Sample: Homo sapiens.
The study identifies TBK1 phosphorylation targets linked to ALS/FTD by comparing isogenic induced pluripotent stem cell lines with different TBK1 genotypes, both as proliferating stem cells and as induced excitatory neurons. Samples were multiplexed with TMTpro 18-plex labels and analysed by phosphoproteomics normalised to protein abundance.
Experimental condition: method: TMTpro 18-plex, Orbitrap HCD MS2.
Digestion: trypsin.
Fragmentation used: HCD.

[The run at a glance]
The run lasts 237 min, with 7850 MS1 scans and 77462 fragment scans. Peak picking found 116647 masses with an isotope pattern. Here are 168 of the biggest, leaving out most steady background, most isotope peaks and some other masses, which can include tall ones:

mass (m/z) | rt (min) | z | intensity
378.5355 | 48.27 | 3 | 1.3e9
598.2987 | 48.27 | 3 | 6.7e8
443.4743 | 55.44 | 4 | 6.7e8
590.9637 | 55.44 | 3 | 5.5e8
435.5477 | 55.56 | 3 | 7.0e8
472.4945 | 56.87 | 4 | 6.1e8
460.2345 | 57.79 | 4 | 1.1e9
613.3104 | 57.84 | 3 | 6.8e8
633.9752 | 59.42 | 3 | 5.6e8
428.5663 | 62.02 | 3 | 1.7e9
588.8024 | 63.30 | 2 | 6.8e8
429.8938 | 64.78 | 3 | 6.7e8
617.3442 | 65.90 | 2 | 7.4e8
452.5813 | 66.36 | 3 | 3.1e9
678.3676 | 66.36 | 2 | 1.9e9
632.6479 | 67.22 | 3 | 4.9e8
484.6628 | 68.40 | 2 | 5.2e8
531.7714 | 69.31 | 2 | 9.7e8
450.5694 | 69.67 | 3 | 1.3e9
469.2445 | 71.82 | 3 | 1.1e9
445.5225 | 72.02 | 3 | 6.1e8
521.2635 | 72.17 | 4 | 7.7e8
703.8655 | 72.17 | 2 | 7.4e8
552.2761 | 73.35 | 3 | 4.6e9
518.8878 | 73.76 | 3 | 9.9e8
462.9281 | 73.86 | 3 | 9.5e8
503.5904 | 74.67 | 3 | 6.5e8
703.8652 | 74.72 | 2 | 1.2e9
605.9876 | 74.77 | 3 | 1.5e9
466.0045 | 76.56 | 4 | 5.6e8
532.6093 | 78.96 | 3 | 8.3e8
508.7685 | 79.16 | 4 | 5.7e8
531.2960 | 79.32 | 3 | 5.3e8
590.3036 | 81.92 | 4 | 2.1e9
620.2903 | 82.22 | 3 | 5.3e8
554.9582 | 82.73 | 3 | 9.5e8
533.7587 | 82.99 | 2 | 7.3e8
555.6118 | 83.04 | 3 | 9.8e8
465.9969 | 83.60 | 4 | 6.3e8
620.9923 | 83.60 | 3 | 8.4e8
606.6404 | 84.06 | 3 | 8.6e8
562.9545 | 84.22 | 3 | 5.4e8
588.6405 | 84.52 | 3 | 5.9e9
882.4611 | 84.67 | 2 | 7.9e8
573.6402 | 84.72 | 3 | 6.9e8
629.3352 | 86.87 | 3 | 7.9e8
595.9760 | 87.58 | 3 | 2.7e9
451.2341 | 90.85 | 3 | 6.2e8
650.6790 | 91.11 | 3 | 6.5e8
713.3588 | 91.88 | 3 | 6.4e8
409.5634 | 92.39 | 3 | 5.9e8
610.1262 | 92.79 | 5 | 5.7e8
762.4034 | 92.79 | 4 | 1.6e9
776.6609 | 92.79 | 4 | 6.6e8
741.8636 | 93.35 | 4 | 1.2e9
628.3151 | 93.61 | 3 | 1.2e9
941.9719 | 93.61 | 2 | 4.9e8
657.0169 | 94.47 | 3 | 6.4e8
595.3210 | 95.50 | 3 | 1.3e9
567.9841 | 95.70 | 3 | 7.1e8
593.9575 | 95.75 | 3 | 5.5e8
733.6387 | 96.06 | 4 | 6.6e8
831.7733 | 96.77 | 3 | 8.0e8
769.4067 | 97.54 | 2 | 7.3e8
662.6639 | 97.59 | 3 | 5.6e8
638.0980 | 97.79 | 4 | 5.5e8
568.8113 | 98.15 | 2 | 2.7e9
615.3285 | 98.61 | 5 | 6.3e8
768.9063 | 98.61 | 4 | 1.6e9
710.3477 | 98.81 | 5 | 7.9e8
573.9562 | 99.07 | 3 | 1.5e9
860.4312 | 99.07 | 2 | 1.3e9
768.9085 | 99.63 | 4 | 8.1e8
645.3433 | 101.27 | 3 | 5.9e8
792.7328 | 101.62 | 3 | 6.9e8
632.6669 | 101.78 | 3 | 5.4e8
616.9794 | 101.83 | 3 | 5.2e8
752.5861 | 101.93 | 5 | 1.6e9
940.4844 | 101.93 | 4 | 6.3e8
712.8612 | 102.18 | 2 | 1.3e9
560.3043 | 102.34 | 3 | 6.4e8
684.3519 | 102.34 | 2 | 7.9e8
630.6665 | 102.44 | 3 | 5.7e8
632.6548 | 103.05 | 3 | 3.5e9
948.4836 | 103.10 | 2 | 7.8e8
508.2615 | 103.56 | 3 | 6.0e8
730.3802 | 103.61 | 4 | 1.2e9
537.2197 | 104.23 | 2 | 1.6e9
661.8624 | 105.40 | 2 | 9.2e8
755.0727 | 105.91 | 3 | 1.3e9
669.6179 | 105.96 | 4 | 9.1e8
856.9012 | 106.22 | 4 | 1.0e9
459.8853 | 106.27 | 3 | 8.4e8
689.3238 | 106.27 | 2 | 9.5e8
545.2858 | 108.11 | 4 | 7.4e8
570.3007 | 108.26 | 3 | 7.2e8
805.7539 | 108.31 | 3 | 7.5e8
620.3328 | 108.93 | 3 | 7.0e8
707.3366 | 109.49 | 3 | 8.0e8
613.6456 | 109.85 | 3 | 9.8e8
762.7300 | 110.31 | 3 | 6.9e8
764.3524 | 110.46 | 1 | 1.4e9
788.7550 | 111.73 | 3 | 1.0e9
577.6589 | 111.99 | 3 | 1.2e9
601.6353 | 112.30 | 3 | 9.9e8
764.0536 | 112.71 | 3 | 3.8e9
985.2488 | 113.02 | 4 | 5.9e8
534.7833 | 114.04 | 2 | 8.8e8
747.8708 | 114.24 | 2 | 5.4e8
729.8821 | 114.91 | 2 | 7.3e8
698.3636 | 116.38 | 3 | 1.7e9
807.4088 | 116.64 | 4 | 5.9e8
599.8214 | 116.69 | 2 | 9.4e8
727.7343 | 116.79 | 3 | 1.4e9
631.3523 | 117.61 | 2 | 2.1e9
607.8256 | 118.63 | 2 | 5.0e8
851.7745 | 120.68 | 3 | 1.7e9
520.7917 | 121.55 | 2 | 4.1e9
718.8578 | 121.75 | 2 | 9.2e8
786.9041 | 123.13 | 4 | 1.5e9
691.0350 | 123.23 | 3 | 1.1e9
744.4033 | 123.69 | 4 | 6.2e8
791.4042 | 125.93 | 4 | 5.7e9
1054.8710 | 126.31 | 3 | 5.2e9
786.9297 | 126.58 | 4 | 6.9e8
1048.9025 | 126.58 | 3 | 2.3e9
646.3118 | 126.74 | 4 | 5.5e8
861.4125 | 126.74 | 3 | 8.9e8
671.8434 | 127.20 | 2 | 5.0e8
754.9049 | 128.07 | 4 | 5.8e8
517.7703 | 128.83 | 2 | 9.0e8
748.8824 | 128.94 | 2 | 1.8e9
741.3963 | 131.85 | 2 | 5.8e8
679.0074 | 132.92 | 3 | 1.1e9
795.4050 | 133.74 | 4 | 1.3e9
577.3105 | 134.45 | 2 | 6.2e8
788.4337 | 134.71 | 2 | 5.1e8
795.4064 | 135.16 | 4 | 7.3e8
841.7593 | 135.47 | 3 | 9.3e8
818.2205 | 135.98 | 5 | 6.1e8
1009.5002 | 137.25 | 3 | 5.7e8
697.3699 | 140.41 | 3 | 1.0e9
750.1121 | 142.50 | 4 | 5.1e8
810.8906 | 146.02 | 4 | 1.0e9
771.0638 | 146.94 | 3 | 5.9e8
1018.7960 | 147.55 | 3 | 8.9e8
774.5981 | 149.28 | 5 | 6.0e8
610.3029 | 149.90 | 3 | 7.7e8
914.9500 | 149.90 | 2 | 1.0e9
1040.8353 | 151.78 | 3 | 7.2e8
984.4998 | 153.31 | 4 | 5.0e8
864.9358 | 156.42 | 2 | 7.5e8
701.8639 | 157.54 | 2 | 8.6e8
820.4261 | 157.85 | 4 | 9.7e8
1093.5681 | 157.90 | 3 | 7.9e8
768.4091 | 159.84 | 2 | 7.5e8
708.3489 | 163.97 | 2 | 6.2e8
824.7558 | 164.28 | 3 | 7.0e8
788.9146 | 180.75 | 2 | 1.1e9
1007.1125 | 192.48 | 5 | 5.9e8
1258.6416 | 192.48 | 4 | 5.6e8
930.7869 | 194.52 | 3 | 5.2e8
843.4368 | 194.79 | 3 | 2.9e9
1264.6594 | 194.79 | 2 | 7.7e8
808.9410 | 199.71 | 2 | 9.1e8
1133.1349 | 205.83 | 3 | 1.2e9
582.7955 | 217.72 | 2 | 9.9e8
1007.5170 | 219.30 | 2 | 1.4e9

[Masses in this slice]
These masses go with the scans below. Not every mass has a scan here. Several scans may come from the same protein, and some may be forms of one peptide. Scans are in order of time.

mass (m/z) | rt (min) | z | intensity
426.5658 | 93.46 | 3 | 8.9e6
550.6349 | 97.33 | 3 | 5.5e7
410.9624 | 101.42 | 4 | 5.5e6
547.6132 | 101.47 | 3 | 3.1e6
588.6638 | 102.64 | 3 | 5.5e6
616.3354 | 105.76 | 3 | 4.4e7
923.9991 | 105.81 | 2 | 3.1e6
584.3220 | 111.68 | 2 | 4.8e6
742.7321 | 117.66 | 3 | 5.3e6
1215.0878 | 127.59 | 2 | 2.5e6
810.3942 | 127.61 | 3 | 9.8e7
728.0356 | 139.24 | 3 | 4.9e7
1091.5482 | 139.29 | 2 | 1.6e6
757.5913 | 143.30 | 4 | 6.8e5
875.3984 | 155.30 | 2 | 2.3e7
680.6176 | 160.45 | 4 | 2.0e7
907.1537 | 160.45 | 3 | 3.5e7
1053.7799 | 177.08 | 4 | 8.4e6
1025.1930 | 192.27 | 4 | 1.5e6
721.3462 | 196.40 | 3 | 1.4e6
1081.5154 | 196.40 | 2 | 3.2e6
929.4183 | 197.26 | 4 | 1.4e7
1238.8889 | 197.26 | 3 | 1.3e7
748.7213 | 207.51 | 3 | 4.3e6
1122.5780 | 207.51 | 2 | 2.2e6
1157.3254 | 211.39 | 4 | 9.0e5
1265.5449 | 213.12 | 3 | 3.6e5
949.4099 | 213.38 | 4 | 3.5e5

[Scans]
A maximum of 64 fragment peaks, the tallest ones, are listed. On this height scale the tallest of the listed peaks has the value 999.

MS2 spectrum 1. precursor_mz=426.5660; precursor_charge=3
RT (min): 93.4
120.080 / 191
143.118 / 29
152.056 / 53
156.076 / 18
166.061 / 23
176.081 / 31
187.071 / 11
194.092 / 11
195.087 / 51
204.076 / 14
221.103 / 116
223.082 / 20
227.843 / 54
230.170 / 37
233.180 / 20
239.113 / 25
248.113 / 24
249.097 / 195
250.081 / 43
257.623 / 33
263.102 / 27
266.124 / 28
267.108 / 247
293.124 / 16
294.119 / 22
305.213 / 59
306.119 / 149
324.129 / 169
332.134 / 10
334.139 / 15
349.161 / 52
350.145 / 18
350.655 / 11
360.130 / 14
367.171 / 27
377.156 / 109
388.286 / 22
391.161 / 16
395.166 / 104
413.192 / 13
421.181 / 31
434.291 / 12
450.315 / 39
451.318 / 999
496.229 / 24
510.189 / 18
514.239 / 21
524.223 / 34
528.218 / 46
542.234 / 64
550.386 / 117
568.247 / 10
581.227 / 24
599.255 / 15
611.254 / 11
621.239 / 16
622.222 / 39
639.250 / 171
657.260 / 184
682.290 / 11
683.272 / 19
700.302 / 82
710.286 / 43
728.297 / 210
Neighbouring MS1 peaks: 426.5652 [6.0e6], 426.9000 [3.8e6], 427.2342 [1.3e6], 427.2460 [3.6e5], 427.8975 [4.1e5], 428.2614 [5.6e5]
Hits:
  EHGAFDAVK(tmtpro) [confident]
Protein: C-1-tetrahydrofolate synthase, cytoplasmic (MTHFD1, P11586)
Peak labels: 120.080 imm(F), 187.071 DA internal, 195.087 HG internal, 239.113 a2, 249.097 b2-H2O, 263.102 FD internal, 266.124 HGA internal, 267.108 b2, 305.213 intact tag, 306.119 b3-H2O, 324.129 b3, 334.139 AFD internal, 367.171 a4, 377.156 b4-H2O, 391.161 GAFD internal, 395.166 b4, 413.192 HGAF internal, 434.291 y1-NH3, 451.318 y1, 514.239 a5, 524.223 b5-H2O, 542.234 b5, 550.386 y2, 639.250 b6-H2O, 657.260 b6, 700.302 a7, 710.286 b7-H2O, 728.297 b7

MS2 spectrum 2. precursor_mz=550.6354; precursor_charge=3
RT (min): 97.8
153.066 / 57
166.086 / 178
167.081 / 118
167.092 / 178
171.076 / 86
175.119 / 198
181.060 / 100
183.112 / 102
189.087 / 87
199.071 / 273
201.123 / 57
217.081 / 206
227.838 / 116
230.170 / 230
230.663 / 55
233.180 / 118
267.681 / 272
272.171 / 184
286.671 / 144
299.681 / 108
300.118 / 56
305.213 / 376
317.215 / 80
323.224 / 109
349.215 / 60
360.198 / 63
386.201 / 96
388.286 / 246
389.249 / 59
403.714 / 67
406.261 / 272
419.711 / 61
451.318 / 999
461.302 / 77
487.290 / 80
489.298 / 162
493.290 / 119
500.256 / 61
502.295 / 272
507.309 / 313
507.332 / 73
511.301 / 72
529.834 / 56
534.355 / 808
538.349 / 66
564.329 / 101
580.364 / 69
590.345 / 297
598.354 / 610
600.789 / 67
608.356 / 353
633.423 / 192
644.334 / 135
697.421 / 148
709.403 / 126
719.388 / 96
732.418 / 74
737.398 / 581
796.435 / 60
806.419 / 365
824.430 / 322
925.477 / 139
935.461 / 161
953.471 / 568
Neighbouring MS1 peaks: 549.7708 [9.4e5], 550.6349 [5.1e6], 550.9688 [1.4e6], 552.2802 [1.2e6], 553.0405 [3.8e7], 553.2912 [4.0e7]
Hits:
  (tmtpro)-TTTESEVM(ox)K(tmtpro) [confident]
Protein: C-1-tetrahydrofolate synthase, cytoplasmic (MTHFD1, P11586)
Peak labels: 189.087 ES-CO internal, 199.071 ES-H2O internal, 217.081 ES internal, 267.681 y2-CH4SO++, 299.681 y2++, 305.213 intact tag, 317.215 y3-CH4SO++, 349.215 y3++, 406.261 b1, 451.318 y1, 489.298 b2-H2O, 507.309 b2, 534.355 y2-CH4SO, 580.364 a3, 590.345 b3-H2O, 598.354 y2, 608.356 b3, 633.423 y3-CH4SO, 697.421 y3, 709.403 a4, 719.388 b4-H2O, 737.398 b4, 796.435 a5, 806.419 b5-H2O, 824.430 b5, 925.477 a6, 935.461 b6-H2O, 953.471 b6

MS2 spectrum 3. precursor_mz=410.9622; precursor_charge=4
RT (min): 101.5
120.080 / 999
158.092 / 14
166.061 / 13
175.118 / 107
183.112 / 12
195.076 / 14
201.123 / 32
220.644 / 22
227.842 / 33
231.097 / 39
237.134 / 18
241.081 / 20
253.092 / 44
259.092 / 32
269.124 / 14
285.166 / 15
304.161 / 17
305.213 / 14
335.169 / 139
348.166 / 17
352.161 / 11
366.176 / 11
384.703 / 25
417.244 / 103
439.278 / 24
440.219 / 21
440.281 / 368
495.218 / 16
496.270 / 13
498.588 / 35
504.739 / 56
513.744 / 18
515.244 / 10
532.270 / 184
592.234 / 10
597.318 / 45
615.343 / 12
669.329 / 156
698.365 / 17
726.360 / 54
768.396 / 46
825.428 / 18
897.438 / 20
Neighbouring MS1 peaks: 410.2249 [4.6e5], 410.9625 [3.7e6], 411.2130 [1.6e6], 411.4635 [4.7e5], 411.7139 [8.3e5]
Hits:
  (tmtpro)-FYEEVHDLER [confident]
Protein: Nucleosome assembly protein 1-like 1 (NAP1L1, P55209) (or a close relative)
Peak labels: 120.080 imm(F), 158.092 y1-NH3, 175.118 y1, 231.097 EE-CO internal, 237.134 VH internal, 241.081 EE-H2O internal, 253.092 HD internal, 259.092 EE internal, 304.161 y2, 305.213 intact tag, 335.169 y5++, 348.166 EVH-H2O internal, 352.161 VHD internal, 366.176 EVH internal, 384.703 y6++, 417.244 y3, 440.219 y7-H2O++, 495.218 EEVH internal, 504.739 y8-H2O++, 513.744 y8++, 515.244 y4-NH3, 532.270 y4, 615.343 b2, 669.329 y5, 768.396 y6, 897.438 y7

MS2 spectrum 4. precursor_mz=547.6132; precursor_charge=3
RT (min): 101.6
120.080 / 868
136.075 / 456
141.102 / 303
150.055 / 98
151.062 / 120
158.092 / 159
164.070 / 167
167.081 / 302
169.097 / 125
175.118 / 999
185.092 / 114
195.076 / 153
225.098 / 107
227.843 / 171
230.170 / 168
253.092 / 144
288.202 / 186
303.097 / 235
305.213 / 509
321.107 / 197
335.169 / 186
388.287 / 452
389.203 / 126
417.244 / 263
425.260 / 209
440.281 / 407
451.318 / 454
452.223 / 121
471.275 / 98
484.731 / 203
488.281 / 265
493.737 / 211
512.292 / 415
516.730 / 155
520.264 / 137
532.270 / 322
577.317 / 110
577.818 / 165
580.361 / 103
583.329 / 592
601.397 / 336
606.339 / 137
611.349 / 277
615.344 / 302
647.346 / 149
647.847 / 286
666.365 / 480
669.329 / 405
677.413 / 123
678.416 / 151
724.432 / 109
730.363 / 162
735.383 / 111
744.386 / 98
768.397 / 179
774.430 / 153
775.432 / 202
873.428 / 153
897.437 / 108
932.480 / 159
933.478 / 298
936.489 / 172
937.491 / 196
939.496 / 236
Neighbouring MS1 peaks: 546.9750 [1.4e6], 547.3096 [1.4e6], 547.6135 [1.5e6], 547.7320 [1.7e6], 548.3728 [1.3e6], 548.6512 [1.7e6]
The same neutral mass as scan 3, at another charge and at about the same time. The peaks in common include scan 3's b2, y1, y3, y4, y5, y5++, y6 and y7.
Hits:
  (tmtpro)-FYEEVHDLER [confident]
Protein: Nucleosome assembly protein 1-like 1 (NAP1L1, P55209) (or a close relative)
Peak labels: 120.080 imm(F), 136.075 imm(Y), 158.092 y1-NH3, 175.118 y1, 305.213 intact tag, 335.169 y5++, 417.244 y3, 532.270 y4, 615.344 b2, 669.329 y5, 744.386 b3, 768.397 y6, 873.428 b4, 897.437 y7

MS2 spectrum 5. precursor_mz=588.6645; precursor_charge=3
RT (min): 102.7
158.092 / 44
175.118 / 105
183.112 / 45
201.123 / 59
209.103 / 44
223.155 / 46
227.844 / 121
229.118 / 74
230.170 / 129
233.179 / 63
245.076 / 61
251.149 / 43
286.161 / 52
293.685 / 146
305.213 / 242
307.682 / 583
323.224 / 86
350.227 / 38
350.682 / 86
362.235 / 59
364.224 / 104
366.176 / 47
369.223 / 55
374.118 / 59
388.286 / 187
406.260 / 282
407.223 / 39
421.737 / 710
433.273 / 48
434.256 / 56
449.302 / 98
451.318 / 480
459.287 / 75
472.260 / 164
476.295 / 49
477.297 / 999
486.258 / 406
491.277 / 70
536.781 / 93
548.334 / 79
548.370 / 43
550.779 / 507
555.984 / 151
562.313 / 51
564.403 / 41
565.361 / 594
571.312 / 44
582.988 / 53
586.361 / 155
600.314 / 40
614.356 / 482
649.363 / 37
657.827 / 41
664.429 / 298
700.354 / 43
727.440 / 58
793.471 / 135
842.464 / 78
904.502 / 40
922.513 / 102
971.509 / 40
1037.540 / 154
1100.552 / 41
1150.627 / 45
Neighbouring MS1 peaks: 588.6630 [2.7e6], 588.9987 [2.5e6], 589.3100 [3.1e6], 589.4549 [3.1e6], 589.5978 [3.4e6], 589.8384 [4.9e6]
Hits:
  (tmtpro)-TAHLDEEVNK(tmtpro) [confident]
Protein: C-1-tetrahydrofolate synthase, cytoplasmic (MTHFD1, P11586)
Peak labels: 201.123 LD-CO internal, 209.103 AH internal, 223.155 HL-CO internal, 229.118 LD internal, 245.076 DE internal, 251.149 HL internal, 305.213 intact tag, 307.682 b3++, 364.224 b4++, 366.176 HLD internal, 374.118 DEE internal, 406.260 b1, 421.737 b5++, 449.302 a2, 451.318 y1, 459.287 b2-H2O, 477.297 b2, 486.258 b6++, 548.334 y2-NH3, 550.779 b7++, 565.361 y2, 582.988 precursor-NH3+++, 586.361 a3, 600.314 b8++, 614.356 b3, 664.429 y3, 727.440 b4, 793.471 y4, 842.464 b5, 904.502 y5-H2O, 922.513 y5, 971.509 b6, 1037.540 y6, 1100.552 b7, 1150.627 y7

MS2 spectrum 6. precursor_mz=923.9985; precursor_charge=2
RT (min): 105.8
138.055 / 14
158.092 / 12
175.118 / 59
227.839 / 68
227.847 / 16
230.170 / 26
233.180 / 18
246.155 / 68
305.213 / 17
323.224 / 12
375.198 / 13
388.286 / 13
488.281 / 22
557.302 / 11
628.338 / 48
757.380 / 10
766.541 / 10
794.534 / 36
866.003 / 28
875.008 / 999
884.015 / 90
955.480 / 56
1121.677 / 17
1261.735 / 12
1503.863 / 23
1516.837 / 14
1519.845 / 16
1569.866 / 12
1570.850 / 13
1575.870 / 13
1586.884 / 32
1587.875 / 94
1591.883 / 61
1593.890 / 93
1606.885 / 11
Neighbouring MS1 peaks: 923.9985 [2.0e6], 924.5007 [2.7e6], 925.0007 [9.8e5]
Hits:
  (tmtpro)-GK(tmtpro)PTEAS(ph)IEAR [confident]
Protein: Protein SDA1 homolog (SDAD1, Q9NVU7)
Peak labels: 158.092 y1-NH3, 175.118 y1, 246.155 y2, 305.213 intact tag, 375.198 y3, 488.281 y4, 557.302 y5-H3PO4, 628.338 y6-H3PO4, 757.380 y7-H3PO4, 766.541 a2, 794.534 b2, 875.008 precursor-H3PO4++, 955.480 y9-H3PO4, 1121.677 b5, 1261.735 b7-H3PO4, 1503.863 b9-H3PO4

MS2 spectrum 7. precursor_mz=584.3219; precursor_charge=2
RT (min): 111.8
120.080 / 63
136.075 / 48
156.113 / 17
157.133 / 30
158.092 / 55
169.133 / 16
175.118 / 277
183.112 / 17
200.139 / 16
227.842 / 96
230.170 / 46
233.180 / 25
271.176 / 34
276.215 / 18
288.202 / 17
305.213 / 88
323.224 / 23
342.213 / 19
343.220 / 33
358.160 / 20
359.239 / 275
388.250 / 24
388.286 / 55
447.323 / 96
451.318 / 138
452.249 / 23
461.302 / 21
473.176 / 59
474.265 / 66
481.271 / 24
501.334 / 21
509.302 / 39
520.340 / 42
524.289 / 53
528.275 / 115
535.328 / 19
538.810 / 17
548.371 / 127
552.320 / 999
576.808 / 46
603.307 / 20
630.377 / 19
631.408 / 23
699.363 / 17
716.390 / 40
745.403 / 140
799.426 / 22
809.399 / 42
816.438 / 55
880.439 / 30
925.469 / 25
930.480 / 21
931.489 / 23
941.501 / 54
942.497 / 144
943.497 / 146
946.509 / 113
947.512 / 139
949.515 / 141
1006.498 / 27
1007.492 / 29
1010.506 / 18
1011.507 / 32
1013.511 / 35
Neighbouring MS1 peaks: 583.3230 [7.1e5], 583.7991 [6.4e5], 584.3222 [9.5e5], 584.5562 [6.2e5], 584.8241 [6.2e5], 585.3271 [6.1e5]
Hits:
  (tmtpro)-M(ox)IEDAIR [confident]
Protein: RAF proto-oncogene serine/threonine-protein kinase (RAF1, P04049)
Peak labels: 158.092 y1-NH3, 175.118 y1, 271.176 y2-NH3, 288.202 y2, 305.213 intact tag, 342.213 y3-NH3, 358.160 IED internal, 359.239 y3, 452.249 b1, 474.265 y4, 501.334 b2-CH4SO, 552.320 precursor-CH4SO++, 603.307 y5, 630.377 b3-CH4SO, 699.363 y6-NH3, 716.390 y6, 745.403 b4-CH4SO, 809.399 b4, 816.438 b5-CH4SO, 880.439 b5

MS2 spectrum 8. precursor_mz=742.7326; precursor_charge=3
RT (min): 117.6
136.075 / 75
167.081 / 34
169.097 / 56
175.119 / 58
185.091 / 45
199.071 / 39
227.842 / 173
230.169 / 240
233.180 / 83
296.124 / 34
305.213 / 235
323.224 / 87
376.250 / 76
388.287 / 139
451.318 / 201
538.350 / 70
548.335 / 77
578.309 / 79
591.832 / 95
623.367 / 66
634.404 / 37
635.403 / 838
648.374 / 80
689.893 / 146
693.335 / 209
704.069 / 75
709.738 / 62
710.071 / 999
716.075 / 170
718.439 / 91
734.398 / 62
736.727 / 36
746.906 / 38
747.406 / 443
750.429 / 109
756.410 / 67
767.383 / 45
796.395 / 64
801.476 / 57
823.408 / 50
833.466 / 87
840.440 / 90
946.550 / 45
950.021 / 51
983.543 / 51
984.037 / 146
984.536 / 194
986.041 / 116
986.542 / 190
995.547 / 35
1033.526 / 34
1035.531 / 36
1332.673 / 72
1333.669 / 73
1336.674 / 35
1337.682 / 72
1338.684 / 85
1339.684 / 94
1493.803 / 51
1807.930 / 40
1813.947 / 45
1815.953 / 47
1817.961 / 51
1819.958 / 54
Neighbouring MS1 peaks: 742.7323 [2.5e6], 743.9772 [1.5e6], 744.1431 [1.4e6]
Hits:
  (tmtpro)-ASDDGK(tmtpro)LT(ph)DPSK(tmtpro) [confident]
Protein: RAF proto-oncogene serine/threonine-protein kinase (RAF1, P04049)
Peak labels: 167.081 PS-H2O internal, 185.091 PS internal, 305.213 intact tag, 376.250 b1, 451.318 y1, 538.350 y2, 578.309 b3, 591.832 b6++, 635.403 y3, 648.374 b7++, 689.893 b8-H3PO4++, 693.335 b4, 710.071 precursor-H3PO4+++, 718.439 y8-H3PO4++, 736.727 precursor-H2O+++, 747.406 b9-H3PO4++, 750.429 y4, 796.395 b9++, 833.466 y5-H3PO4, 946.550 y6-H3PO4, 1493.803 b9-H3PO4

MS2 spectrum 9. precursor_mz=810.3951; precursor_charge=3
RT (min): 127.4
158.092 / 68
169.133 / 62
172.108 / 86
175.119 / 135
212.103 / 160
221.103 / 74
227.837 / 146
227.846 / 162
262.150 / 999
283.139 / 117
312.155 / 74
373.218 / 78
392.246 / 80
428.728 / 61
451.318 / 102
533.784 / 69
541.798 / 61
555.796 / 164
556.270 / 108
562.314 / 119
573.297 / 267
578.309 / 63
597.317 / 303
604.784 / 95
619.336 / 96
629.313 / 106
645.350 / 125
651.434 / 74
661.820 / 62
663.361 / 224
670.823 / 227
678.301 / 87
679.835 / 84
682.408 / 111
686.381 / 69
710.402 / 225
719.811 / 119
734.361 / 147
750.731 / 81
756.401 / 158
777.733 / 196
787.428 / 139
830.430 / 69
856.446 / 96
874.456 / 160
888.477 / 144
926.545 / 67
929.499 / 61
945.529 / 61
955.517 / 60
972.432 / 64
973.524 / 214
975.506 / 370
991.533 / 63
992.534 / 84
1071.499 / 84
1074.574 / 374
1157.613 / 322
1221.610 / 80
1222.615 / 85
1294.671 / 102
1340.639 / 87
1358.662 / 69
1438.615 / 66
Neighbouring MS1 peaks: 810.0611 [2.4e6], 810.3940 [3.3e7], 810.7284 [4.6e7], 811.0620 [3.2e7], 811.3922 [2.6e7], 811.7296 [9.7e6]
Hits:
  (tmtpro)-STS(ph)TPNVHM(ox)VSTTLPVDSR [tentative]
  (tmtpro)-STST(ph)PNVHM(ox)VSTTLPVDSR [doubtful]
  (tmtpro)-ST(ph)STPNVHM(ox)VSTTLPVDSR [doubtful]
Localization is not certain.
Protein: RAF proto-oncogene serine/threonine-protein kinase (RAF1, P04049)
Peak labels for the first candidate: 158.092 y1-NH3, 175.119 y1, 212.103 PN internal, 262.150 y2, 312.155 PVD internal, 392.246 b1, 555.796 b8-H3PO4++, 556.270 y5-NH3, 562.314 b3-H3PO4, 573.297 y5, 604.784 b8++, 629.313 b9-H3PO4++, 663.361 b4-H3PO4, 678.301 b9++, 679.835 y12++, 686.381 y6, 777.733 precursor-H3PO4+++, 787.428 y7, 874.456 b6-H3PO4, 888.477 y8, 972.432 b6, 973.524 b7-H3PO4, 975.506 y9, 1071.499 b7, 1074.574 y10, 1157.613 y11-CH4SO, 1221.610 y11, 1222.615 y11 M+1, 1294.671 y12-CH4SO, 1358.662 y12

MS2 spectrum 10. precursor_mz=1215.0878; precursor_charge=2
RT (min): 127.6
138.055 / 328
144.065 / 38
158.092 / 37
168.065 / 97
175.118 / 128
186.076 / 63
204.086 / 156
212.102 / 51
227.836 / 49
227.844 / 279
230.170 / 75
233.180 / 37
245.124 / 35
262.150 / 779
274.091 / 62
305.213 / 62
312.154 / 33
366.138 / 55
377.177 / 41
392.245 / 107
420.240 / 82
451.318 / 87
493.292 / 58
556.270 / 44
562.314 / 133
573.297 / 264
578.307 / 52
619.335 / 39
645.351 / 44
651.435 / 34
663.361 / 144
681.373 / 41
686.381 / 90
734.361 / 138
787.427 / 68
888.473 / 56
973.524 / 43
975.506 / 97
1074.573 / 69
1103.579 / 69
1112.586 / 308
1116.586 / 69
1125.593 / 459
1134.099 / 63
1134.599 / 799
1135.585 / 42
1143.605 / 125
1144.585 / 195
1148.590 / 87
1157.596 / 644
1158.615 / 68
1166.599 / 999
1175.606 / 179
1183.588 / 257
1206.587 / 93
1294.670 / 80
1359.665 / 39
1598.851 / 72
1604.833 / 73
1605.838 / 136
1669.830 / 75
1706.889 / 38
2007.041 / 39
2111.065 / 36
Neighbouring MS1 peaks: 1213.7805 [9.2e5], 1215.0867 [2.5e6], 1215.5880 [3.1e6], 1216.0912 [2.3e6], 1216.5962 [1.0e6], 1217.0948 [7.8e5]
Hits:
  (tmtpro)-STS(ph)TPNVHM(ox)VSTTLPVDSR [leaning]
  (tmtpro)-STST(ph)PNVHM(ox)VSTTLPVDSR [doubtful]
Localization is not certain.
Protein: RAF proto-oncogene serine/threonine-protein kinase (RAF1, P04049)
Peak labels for the first candidate: 158.092 y1-NH3, 175.118 y1, 245.124 y2-NH3, 262.150 y2, 305.213 intact tag, 312.154 PVD internal, 377.177 y3, 392.245 b1, 493.292 b2, 556.270 y5-NH3, 562.314 b3-H3PO4, 573.297 y5, 663.361 b4-H3PO4, 686.381 y6, 787.427 y7, 888.473 y8, 973.524 b7-H3PO4, 975.506 y9, 1074.573 y10, 1294.670 y12-CH4SO, 1604.833 y15-CH4SO, 1605.838 y15-CH4SO M+1

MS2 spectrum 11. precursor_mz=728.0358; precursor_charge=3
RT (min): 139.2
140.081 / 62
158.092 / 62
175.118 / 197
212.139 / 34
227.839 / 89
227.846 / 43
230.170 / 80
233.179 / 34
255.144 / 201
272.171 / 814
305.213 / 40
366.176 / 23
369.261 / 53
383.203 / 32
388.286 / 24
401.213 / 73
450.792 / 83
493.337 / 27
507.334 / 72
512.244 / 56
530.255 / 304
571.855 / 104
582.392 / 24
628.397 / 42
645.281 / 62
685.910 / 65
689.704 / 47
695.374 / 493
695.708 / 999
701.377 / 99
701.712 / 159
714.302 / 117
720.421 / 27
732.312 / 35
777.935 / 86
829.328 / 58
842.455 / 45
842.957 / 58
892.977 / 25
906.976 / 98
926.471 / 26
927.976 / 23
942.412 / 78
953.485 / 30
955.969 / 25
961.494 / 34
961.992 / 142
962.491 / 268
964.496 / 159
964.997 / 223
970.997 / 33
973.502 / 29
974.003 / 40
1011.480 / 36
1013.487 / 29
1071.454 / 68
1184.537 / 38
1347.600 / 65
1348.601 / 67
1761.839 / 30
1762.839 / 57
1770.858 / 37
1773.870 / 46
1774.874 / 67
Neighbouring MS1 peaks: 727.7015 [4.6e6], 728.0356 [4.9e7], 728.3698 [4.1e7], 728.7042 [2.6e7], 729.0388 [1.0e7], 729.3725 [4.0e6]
Hits:
  (tmtpro)-K(tmtpro)YIEIDS(ph)DEEPR [confident]
Protein: Protein SDA1 homolog (SDAD1, Q9NVU7)
Peak labels: 158.092 y1-NH3, 175.118 y1, 255.144 y2-NH3, 272.171 y2, 305.213 intact tag, 369.261 b1++, 383.203 y3-H2O, 401.213 y3, 450.792 b2++, 507.334 b3++, 512.244 y4-H2O, 530.255 y4, 571.855 b4++, 628.397 b5++, 645.281 y5, 685.910 b6++, 695.374 precursor-H3PO4+++, 695.708 precursor-H3PO4+++ M+1, 714.302 y6-H3PO4, 720.421 b7-H3PO4++, 777.935 b8-H3PO4++, 829.328 y7-H3PO4, 842.455 b9-H3PO4++, 842.957 b9-H3PO4++ M+1, 906.976 b10-H3PO4++, 942.412 y8-H3PO4, 955.969 b10++, 1071.454 y9-H3PO4, 1184.537 y10-H3PO4, 1347.600 y11-H3PO4, 1348.601 y11-H3PO4 M+1

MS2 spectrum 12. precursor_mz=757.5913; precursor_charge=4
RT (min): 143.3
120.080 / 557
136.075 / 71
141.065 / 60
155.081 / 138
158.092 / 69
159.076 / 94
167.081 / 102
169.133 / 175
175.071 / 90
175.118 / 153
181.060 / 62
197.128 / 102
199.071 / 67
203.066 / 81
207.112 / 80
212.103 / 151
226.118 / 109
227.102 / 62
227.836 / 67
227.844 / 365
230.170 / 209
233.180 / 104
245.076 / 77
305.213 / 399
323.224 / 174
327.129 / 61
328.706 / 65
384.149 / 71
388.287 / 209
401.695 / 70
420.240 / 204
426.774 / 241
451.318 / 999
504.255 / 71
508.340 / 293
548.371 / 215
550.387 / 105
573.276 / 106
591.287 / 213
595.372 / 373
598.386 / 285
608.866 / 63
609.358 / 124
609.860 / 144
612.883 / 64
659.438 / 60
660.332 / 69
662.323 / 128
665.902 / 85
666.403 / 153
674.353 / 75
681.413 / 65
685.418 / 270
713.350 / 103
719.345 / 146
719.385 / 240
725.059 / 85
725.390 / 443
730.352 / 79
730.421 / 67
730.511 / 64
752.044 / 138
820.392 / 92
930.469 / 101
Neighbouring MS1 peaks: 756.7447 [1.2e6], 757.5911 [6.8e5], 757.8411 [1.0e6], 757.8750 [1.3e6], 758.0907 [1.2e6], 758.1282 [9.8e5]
Hits: none found

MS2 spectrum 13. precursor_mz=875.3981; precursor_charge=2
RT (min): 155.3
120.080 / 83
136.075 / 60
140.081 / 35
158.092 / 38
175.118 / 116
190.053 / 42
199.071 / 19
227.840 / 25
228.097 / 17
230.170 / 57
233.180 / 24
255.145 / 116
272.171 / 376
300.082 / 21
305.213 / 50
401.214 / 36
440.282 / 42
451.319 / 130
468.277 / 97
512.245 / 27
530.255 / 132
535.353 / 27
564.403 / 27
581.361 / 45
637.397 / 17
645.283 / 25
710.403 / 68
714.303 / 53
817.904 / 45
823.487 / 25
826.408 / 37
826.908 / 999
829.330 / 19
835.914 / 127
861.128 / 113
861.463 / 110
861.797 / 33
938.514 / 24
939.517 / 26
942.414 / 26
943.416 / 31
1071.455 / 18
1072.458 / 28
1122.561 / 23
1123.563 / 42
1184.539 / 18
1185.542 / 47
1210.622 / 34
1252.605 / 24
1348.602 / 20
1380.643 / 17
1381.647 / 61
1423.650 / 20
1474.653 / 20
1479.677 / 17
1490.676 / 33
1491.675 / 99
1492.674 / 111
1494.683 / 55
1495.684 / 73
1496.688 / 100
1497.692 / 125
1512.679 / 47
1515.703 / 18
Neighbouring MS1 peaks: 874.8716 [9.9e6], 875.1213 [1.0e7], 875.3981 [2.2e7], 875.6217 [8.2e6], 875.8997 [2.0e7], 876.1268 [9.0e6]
Compared with scan 11, the neutral mass is about 432.30 Da lighter. The peaks in common include scan 11's y1, y2, y3, y4 and y5.
Hits:
  (tmtpro)-YIEIDS(ph)DEEPR [confident]
Protein: Protein SDA1 homolog (SDAD1, Q9NVU7)
Peak labels: 136.075 imm(Y), 158.092 y1-NH3, 175.118 y1, 255.145 y2-NH3, 272.171 y2, 305.213 intact tag, 401.214 y3, 440.282 a1, 468.277 b1, 512.245 y4-H2O, 530.255 y4, 581.361 b2, 645.283 y5, 710.403 b3, 714.303 y6-H3PO4, 823.487 b4, 826.408 precursor-H3PO4++, 829.330 y7-H3PO4, 938.514 b5, 939.517 b5 M+1, 942.414 y8-H3PO4, 1071.455 y9-H3PO4, 1122.561 b7-H3PO4, 1184.539 y10-H3PO4, 1380.643 b9-H3PO4

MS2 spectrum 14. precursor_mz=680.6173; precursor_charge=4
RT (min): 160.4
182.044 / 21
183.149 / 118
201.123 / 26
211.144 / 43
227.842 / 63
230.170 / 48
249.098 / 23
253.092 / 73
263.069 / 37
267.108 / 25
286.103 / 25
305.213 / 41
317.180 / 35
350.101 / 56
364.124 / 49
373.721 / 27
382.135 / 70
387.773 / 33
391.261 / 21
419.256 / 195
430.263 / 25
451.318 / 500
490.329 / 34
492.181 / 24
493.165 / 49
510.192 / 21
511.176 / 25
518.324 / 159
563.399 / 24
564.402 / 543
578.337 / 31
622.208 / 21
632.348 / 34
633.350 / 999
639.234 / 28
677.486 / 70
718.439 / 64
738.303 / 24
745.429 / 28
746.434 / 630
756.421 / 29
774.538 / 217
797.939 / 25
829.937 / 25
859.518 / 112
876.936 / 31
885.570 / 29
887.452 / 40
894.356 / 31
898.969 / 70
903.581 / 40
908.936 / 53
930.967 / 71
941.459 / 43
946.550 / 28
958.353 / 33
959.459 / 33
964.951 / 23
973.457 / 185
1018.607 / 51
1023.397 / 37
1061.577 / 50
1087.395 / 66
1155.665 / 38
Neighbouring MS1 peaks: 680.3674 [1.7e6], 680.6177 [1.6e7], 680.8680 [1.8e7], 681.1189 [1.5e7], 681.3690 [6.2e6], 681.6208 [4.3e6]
Hits:
  (tmtpro)-NVDLLSDM(ox)VQEHDEPILK(tmtpro) [confident]
Protein: Nucleosome assembly protein 1-like 1 (NAP1L1, P55209)
Peak labels: 183.149 PI-CO internal, 201.123 LS internal, 211.144 PI internal, 249.098 EH-H2O internal, 253.092 HD internal, 263.069 DM(ox) internal, 267.108 EH internal, 305.213 intact tag, 350.101 SDM(ox) internal, 364.124 EHD-H2O internal, 382.135 EHD internal, 387.773 y4++, 391.261 a1, 419.256 b1, 451.318 y1, 490.329 a2, 510.192 QEHD internal, 511.176 EHDE internal, 518.324 b2, 564.402 y2, 578.337 y7++, 633.350 b3, 677.486 y3, 718.439 a4, 746.434 b4, 756.421 y10++, 774.538 y4, 797.939 y11-CH4SO++, 829.937 y11++, 859.518 b5, 885.570 y5-H2O, 887.452 y12++, 898.969 y13-CH4SO++, 903.581 y5, 908.936 b13++, 930.967 y13++, 946.550 b6, 964.951 b14-NH3++, 973.457 b14++, 1018.607 y6, 1061.577 b7, 1155.665 y7

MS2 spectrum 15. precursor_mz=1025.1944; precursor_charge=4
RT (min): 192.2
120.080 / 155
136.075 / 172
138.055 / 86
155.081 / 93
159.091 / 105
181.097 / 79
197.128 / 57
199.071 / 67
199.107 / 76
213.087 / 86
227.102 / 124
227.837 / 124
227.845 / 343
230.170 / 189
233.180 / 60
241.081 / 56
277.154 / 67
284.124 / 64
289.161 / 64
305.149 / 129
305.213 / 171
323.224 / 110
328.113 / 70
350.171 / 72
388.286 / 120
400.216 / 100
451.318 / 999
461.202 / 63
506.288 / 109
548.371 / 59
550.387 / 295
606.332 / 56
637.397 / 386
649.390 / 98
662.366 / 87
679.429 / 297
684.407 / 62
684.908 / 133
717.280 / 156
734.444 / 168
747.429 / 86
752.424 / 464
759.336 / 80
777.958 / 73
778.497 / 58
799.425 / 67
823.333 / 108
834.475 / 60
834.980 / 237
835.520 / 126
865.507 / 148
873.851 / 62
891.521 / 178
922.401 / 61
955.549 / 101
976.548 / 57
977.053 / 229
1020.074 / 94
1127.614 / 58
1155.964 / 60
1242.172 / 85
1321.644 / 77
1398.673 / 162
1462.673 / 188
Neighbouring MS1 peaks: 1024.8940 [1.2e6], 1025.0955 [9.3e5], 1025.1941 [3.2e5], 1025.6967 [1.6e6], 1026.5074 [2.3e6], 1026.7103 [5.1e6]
Hits:
  (tmtpro)-M(ox)RSEPDDS(ph)DPFSFDGPEIM(ox)GC(cam)TGC(cam)QIDWK(tmtpro) [doubtful]
  (tmtpro)-M(ox)RS(ph)EPDDSDPFSFDGPEIM(ox)GC(cam)TGC(cam)QIDWK(tmtpro) [doubtful]
Localization is not certain.
Protein: Nucleosome assembly protein 1-like 1 (NAP1L1, P55209), if the peptide is right
Peak labels for the first candidate: 120.080 imm(F), 159.091 imm(W), 284.124 GPE internal, 305.213 intact tag, 328.113 PDD internal, 451.318 y1, 637.397 y2, 717.280 b9++, 752.424 y3, 865.507 y4, 873.851 b12-H2O++

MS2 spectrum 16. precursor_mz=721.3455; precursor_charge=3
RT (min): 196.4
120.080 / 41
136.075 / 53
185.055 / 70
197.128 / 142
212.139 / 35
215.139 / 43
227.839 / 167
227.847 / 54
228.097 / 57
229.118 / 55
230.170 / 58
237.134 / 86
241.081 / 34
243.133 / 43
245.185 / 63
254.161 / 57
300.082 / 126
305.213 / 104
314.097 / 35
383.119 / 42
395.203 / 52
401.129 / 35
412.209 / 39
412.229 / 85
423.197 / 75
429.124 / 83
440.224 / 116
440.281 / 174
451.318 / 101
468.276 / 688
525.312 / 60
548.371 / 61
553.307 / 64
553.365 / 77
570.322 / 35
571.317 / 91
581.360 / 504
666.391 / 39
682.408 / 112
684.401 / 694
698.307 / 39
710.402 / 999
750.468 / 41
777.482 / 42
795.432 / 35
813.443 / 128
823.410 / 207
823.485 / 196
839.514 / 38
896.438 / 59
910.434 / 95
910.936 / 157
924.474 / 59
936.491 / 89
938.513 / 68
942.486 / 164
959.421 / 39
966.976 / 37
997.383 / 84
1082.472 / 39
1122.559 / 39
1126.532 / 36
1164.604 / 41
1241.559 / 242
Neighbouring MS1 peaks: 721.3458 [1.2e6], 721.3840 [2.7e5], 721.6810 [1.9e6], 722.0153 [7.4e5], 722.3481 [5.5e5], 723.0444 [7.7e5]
Compared with scan 13, the neutral mass is about 412.23 Da heavier. Shared peaks include scan 13's b1, b2, b3, b4 and b5. Shifted by that mass: that scan's y2 to 684.401 (y6 here), y3 to 813.443 (y7 here), y4 to 942.486 (y8 here).
Hits:
  (tmtpro)-YIEIDS(ph)DEEPRGELL [confident]
Protein: Protein SDA1 homolog (SDAD1, Q9NVU7)
Peak labels: 136.075 imm(Y), 215.139 IE-CO internal, 229.118 ID internal, 243.133 IE internal, 245.185 y2, 254.161 PR internal, 305.213 intact tag, 440.224 EPRG internal, 440.281 a1, 468.276 b1, 553.307 PRGEL internal, 553.365 a2, 570.322 y5-NH3, 581.360 b2, 666.391 y6-H2O, 682.408 a3, 684.401 y6, 710.402 b3, 795.432 y7-H2O, 813.443 y7, 823.485 b4, 910.434 b13-H3PO4++, 910.936 b13-H3PO4++ M+1, 924.474 y8-H2O, 938.513 b5, 942.486 y8, 959.421 b13++, 966.976 b14-H3PO4++, 1122.559 b7-H3PO4, 1126.532 y10-H3PO4, 1241.559 y11-H3PO4

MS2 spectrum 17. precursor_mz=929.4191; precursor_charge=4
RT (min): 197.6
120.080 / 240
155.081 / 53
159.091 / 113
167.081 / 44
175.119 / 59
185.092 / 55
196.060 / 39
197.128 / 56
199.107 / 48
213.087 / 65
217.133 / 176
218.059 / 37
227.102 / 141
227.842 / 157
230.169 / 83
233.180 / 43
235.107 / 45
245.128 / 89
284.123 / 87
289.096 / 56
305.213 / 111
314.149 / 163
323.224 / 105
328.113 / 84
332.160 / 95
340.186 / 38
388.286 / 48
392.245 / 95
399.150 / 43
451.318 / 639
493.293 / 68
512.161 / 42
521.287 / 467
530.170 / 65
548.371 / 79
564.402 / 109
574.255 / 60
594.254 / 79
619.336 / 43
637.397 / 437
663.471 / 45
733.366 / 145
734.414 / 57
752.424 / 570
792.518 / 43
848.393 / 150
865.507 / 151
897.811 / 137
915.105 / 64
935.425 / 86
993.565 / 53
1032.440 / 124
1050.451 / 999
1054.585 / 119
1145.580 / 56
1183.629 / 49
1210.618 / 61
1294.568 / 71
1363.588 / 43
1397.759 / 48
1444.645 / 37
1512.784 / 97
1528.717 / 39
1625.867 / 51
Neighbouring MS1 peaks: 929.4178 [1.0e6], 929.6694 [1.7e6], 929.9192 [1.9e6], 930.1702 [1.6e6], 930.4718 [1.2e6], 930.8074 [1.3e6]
Hits:
  (tmtpro)-SEPDDSDPFSFDGPEIM(ox)GC(cam)TGC(cam)QIDWK(tmtpro) [confident]
Protein: Nucleosome assembly protein 1-like 1 (NAP1L1, P55209)
Peak labels: 120.080 imm(F), 155.081 GP internal, 159.091 imm(W), 185.092 PD-CO internal, 199.107 EP-CO internal, 213.087 PD internal, 217.133 PF-CO internal, 218.059 GC(cam) internal, 227.102 EP internal, 235.107 FS internal, 245.128 PF internal, 284.123 GPE internal, 289.096 C(cam)Q internal, 305.213 intact tag, 314.149 PFS-H2O internal, 328.113 PDD internal, 332.160 PFS internal, 340.186 PEI internal, 392.245 b1, 399.150 DGPE internal, 451.318 y1, 493.293 a2, 521.287 b2, 530.170 PDDSD internal, 594.254 PFSFD internal, 637.397 y2, 733.366 b4, 734.414 y3-H2O, 752.424 y3, 848.393 b5, 865.507 y4, 935.425 b6, 993.565 y5, 1032.440 b7-H2O, 1050.451 b7, 1210.618 y7, 1294.568 b9, 1363.588 b10-H2O, 1528.717 y10

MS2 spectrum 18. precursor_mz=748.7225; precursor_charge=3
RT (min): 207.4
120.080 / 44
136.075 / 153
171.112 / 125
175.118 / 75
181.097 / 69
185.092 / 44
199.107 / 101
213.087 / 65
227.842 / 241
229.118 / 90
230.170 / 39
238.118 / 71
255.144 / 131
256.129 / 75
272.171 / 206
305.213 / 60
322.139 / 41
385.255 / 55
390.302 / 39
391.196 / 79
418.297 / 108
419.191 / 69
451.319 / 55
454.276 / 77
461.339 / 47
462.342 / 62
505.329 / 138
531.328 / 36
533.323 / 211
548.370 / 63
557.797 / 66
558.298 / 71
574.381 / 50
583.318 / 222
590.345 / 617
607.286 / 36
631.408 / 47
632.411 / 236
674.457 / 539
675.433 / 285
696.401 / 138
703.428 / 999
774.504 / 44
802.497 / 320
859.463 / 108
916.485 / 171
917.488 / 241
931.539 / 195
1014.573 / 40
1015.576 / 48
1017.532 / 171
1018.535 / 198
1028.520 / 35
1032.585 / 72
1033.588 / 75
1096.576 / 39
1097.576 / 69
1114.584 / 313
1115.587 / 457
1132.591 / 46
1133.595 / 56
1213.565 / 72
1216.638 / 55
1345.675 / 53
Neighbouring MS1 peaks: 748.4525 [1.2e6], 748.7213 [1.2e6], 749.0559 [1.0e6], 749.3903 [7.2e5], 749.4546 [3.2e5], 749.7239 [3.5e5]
Hits:
  (tmtpro)-LDGLVETPTGYIES(ph)LPR [confident]
Protein: Nucleosome assembly protein 1-like 1 (NAP1L1, P55209)
Peak labels: 136.075 imm(Y), 171.112 GL internal, 175.118 y1, 181.097 TP-H2O internal, 199.107 TP internal, 229.118 VE internal, 238.118 PTG-H2O internal, 255.144 y2-NH3, 256.129 PTG internal, 272.171 y2, 305.213 intact tag, 322.139 TGY internal, 385.255 y3, 390.302 a1, 418.297 b1, 419.191 PTGY internal, 454.276 y4-H3PO4, 505.329 a2, 533.323 b2, 557.797 y10-H3PO4++, 558.298 y10-H3PO4++ M+1, 583.318 y5-H3PO4, 590.345 b3, 675.433 a4, 696.401 y6-H3PO4, 703.428 b4, 774.504 a5, 802.497 b5, 859.463 y7-H3PO4, 916.485 y8-H3PO4, 931.539 b6, 1014.573 b7-H2O, 1015.576 b7-H2O M+1, 1017.532 y9-H3PO4, 1018.535 y9-H3PO4 M+1, 1032.585 b7, 1033.588 b7 M+1, 1114.584 y10-H3PO4

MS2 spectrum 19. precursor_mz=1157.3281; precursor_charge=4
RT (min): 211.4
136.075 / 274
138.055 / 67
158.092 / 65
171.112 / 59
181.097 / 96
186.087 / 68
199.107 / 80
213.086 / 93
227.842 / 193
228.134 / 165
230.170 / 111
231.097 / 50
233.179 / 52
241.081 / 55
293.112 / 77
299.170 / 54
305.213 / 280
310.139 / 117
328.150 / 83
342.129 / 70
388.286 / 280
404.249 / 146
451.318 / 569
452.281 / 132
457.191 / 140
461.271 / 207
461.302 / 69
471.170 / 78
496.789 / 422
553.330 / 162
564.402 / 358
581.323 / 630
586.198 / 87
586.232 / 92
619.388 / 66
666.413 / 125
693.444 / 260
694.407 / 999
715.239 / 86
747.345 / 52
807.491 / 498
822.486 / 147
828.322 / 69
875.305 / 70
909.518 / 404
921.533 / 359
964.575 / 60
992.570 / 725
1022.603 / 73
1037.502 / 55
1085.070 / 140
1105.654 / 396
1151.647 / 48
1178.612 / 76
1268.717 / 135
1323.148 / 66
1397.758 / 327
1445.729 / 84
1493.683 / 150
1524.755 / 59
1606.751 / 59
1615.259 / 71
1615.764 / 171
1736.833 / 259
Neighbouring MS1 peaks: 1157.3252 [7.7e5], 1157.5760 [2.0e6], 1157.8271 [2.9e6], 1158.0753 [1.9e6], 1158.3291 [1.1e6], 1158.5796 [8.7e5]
Hits:
  (tmtpro)-FEIINAIYEPTEEEC(cam)EWK(tmtpro)PDEEDEISEELK(tmtpro) [confident]
Protein: Nucleosome assembly protein 1-like 1 (NAP1L1, P55209)
Peak labels: 136.075 imm(Y), 158.092 NA-CO internal, 171.112 PT-CO internal, 181.097 PT-H2O internal, 186.087 NA internal, 199.107 PT internal, 213.086 PD internal, 228.134 IN internal, 231.097 TE internal, 293.112 YE internal, 299.170 INA internal, 305.213 intact tag, 310.139 EPT-H2O internal, 328.150 EPT internal, 342.129 PDE internal, 451.318 y1, 452.281 b1, 457.191 EPTE internal, 471.170 PDEE internal, 553.330 a2, 564.402 y2, 581.323 b2, 586.198 PDEED internal, 586.232 PTEEE internal, 619.388 WK(tmtpro) internal, 666.413 a3, 693.444 y3, 694.407 b3, 715.239 PDEEDE internal, 807.491 b4, 822.486 y4, 909.518 y5, 921.533 b5, 964.575 a6, 992.570 b6, 1022.603 y6, 1085.070 y13++, 1105.654 b7, 1151.647 y7, 1268.717 b8, 1397.758 b9, 1445.729 b18++, 1524.755 y10, 1606.751 y21-NH3++, 1615.259 y21++, 1615.764 y21++ M+1, 1736.833 y12

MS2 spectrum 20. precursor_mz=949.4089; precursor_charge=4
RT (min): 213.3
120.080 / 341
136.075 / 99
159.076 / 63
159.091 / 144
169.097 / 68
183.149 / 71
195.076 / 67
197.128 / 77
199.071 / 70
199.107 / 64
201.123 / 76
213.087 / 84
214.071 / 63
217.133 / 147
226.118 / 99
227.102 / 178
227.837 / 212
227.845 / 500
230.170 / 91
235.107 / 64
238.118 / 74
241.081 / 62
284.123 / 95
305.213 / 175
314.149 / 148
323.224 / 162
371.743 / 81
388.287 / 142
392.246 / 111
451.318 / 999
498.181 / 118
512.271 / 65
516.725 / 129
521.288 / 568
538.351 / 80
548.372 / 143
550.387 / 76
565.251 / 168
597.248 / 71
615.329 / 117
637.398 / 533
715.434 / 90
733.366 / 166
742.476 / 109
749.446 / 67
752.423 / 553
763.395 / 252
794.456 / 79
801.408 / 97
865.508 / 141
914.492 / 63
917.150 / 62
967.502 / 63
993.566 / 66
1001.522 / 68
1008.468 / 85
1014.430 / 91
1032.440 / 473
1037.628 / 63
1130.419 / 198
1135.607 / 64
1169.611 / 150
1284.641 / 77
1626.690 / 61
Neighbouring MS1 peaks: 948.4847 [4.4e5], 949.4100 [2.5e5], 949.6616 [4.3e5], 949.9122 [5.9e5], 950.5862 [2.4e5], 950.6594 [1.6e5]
Relative to scan 17, this peptide measures about 79.96 Da heavier. The peaks in common include that scan's b1, b2, b4, y1, y2, y3, y4 and y5. Shifted by that mass: that scan's b7 to 1130.419.
Hits:
  (tmtpro)-SEPDDS(ph)DPFSFDGPEIM(ox)GC(cam)TGC(cam)QIDWK(tmtpro) [fairly confident]
Protein: Nucleosome assembly protein 1-like 1 (NAP1L1, P55209)
Peak labels: 120.080 imm(F), 159.076 TG internal, 159.091 imm(W), 199.107 EP-CO internal, 213.087 PD internal, 227.102 EP internal, 235.107 FS internal, 284.123 GPE internal, 305.213 intact tag, 392.246 b1, 451.318 y1, 521.288 b2, 637.398 y2, 733.366 b4, 752.423 y3, 865.508 y4, 993.566 y5, 1032.440 b7-H3PO4, 1130.419 b7

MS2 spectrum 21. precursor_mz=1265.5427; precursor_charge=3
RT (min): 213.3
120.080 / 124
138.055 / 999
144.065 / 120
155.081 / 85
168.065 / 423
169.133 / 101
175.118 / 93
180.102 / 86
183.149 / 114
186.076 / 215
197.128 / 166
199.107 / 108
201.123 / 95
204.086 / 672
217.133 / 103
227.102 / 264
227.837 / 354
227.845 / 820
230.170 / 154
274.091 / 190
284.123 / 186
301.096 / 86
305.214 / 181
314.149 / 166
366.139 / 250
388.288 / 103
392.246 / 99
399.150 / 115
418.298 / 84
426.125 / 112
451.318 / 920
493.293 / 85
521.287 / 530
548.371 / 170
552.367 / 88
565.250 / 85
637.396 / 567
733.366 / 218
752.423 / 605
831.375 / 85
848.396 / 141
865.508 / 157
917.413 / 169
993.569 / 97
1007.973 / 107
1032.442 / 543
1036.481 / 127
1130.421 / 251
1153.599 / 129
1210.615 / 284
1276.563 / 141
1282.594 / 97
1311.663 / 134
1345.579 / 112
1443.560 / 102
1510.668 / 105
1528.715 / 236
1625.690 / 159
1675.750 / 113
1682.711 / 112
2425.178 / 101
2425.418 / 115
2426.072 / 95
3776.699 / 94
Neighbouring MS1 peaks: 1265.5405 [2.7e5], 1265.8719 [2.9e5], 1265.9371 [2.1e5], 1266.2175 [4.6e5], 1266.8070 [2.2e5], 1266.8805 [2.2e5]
The same neutral mass as scan 20, at another charge and at about the same time. The peaks in common include that scan's b2, b4, b7, y1, y2, y3, y4 and y5.
Hits:
  (tmtpro)-SEPDDS(ph)DPFSFDGPEIM(ox)GC(cam)TGC(cam)QIDWK(tmtpro) [confident]
Protein: Nucleosome assembly protein 1-like 1 (NAP1L1, P55209)
Peak labels: 120.080 imm(F), 155.081 GP internal, 199.107 EP-CO internal, 227.102 EP internal, 284.123 GPE internal, 305.214 intact tag, 392.246 b1, 399.150 DGPE internal, 451.318 y1, 493.293 a2, 521.287 b2, 637.396 y2, 733.366 b4, 752.423 y3, 848.396 b5, 865.508 y4, 917.413 b6-H3PO4, 993.569 y5, 1007.973 y14++, 1032.442 b7-H3PO4, 1036.481 y15++, 1130.421 b7, 1153.599 y6, 1210.615 y7, 1276.563 b9-H3PO4, 1311.663 y8, 1443.560 b10-H2O, 1510.668 b11-H3PO4, 1528.715 y10, 1625.690 b12-H3PO4, 1675.750 y11, 1682.711 b13-H3PO4

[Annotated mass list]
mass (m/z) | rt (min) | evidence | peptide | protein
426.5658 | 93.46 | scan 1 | EHGAFDAVK(tmtpro) | MTHFD1
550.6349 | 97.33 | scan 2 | (tmtpro)-TTTESEVM(ox)K(tmtpro) | MTHFD1
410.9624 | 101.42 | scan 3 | (tmtpro)-FYEEVHDLER | NAP1L1 (or a close relative)
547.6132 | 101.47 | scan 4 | (tmtpro)-FYEEVHDLER | NAP1L1 (or a close relative)
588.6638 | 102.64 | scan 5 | (tmtpro)-TAHLDEEVNK(tmtpro) | MTHFD1
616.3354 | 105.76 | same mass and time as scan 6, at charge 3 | (tmtpro)-GK(tmtpro)PTEAS(ph)IEAR | SDAD1
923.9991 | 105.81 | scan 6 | (tmtpro)-GK(tmtpro)PTEAS(ph)IEAR | SDAD1
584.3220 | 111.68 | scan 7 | (tmtpro)-M(ox)IEDAIR | RAF1
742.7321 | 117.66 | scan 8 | (tmtpro)-ASDDGK(tmtpro)LT(ph)DPSK(tmtpro) | RAF1
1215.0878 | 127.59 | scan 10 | (tmtpro)-STS(ph)TPNVHM(ox)VSTTLPVDSR (site uncertain) | RAF1
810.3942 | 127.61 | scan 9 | (tmtpro)-STS(ph)TPNVHM(ox)VSTTLPVDSR (site uncertain) | RAF1
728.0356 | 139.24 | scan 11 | (tmtpro)-K(tmtpro)YIEIDS(ph)DEEPR | SDAD1
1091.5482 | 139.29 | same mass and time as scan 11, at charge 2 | (tmtpro)-K(tmtpro)YIEIDS(ph)DEEPR | SDAD1
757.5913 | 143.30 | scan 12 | not assigned | -
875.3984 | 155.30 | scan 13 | (tmtpro)-YIEIDS(ph)DEEPR | SDAD1
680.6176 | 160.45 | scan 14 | (tmtpro)-NVDLLSDM(ox)VQEHDEPILK(tmtpro) | NAP1L1
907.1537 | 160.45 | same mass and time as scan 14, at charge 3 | (tmtpro)-NVDLLSDM(ox)VQEHDEPILK(tmtpro) | NAP1L1
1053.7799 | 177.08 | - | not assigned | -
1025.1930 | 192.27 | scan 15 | (tmtpro)-M(ox)RSEPDDS(ph)DPFSFDGPEIM(ox)GC(cam)TGC(cam)QIDWK(tmtpro) (only a guess) | NAP1L1, if the peptide is right
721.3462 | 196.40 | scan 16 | (tmtpro)-YIEIDS(ph)DEEPRGELL | SDAD1
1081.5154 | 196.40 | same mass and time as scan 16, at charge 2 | (tmtpro)-YIEIDS(ph)DEEPRGELL | SDAD1
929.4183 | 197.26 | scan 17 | (tmtpro)-SEPDDSDPFSFDGPEIM(ox)GC(cam)TGC(cam)QIDWK(tmtpro) | NAP1L1
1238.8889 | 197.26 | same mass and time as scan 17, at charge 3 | (tmtpro)-SEPDDSDPFSFDGPEIM(ox)GC(cam)TGC(cam)QIDWK(tmtpro) | NAP1L1
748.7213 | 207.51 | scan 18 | (tmtpro)-LDGLVETPTGYIES(ph)LPR | NAP1L1
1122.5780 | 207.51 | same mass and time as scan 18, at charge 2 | (tmtpro)-LDGLVETPTGYIES(ph)LPR | NAP1L1
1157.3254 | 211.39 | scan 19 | (tmtpro)-FEIINAIYEPTEEEC(cam)EWK(tmtpro)PDEEDEISEELK(tmtpro) | NAP1L1
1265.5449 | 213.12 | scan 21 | (tmtpro)-SEPDDS(ph)DPFSFDGPEIM(ox)GC(cam)TGC(cam)QIDWK(tmtpro) | NAP1L1
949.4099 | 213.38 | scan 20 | (tmtpro)-SEPDDS(ph)DPFSFDGPEIM(ox)GC(cam)TGC(cam)QIDWK(tmtpro) | NAP1L1

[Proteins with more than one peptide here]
- Scans 1, 2 and 5: 3 peptides of C-1-tetrahydrofolate synthase, cytoplasmic (MTHFD1, P11586). These scans cover residues 75-83, 199-208 and 776-784 of its 935 residues.
- Scans 3, 4, 14, 17, 18, 19, 20 and 21: 5 peptides of Nucleosome assembly protein 1-like 1 (NAP1L1, P55209). These scans cover residues 56-72, 95-104, 118-147, 177-194 and 237-263 of its 391 residues. 1 of the peptides could also come from a close relative. Scan 15 may belong here too.
- Scans 6, 11, 13 and 16: 4 peptides of Protein SDA1 homolog (SDAD1, Q9NVU7). These scans cover residues 453-463 and 579-594 of its 687 residues.
- Scans 7, 8, 9 and 10: 3 peptides of RAF proto-oncogene serine/threonine-protein kinase (RAF1, P04049). These scans cover residues 42-53 and 257-282 of its 648 residues.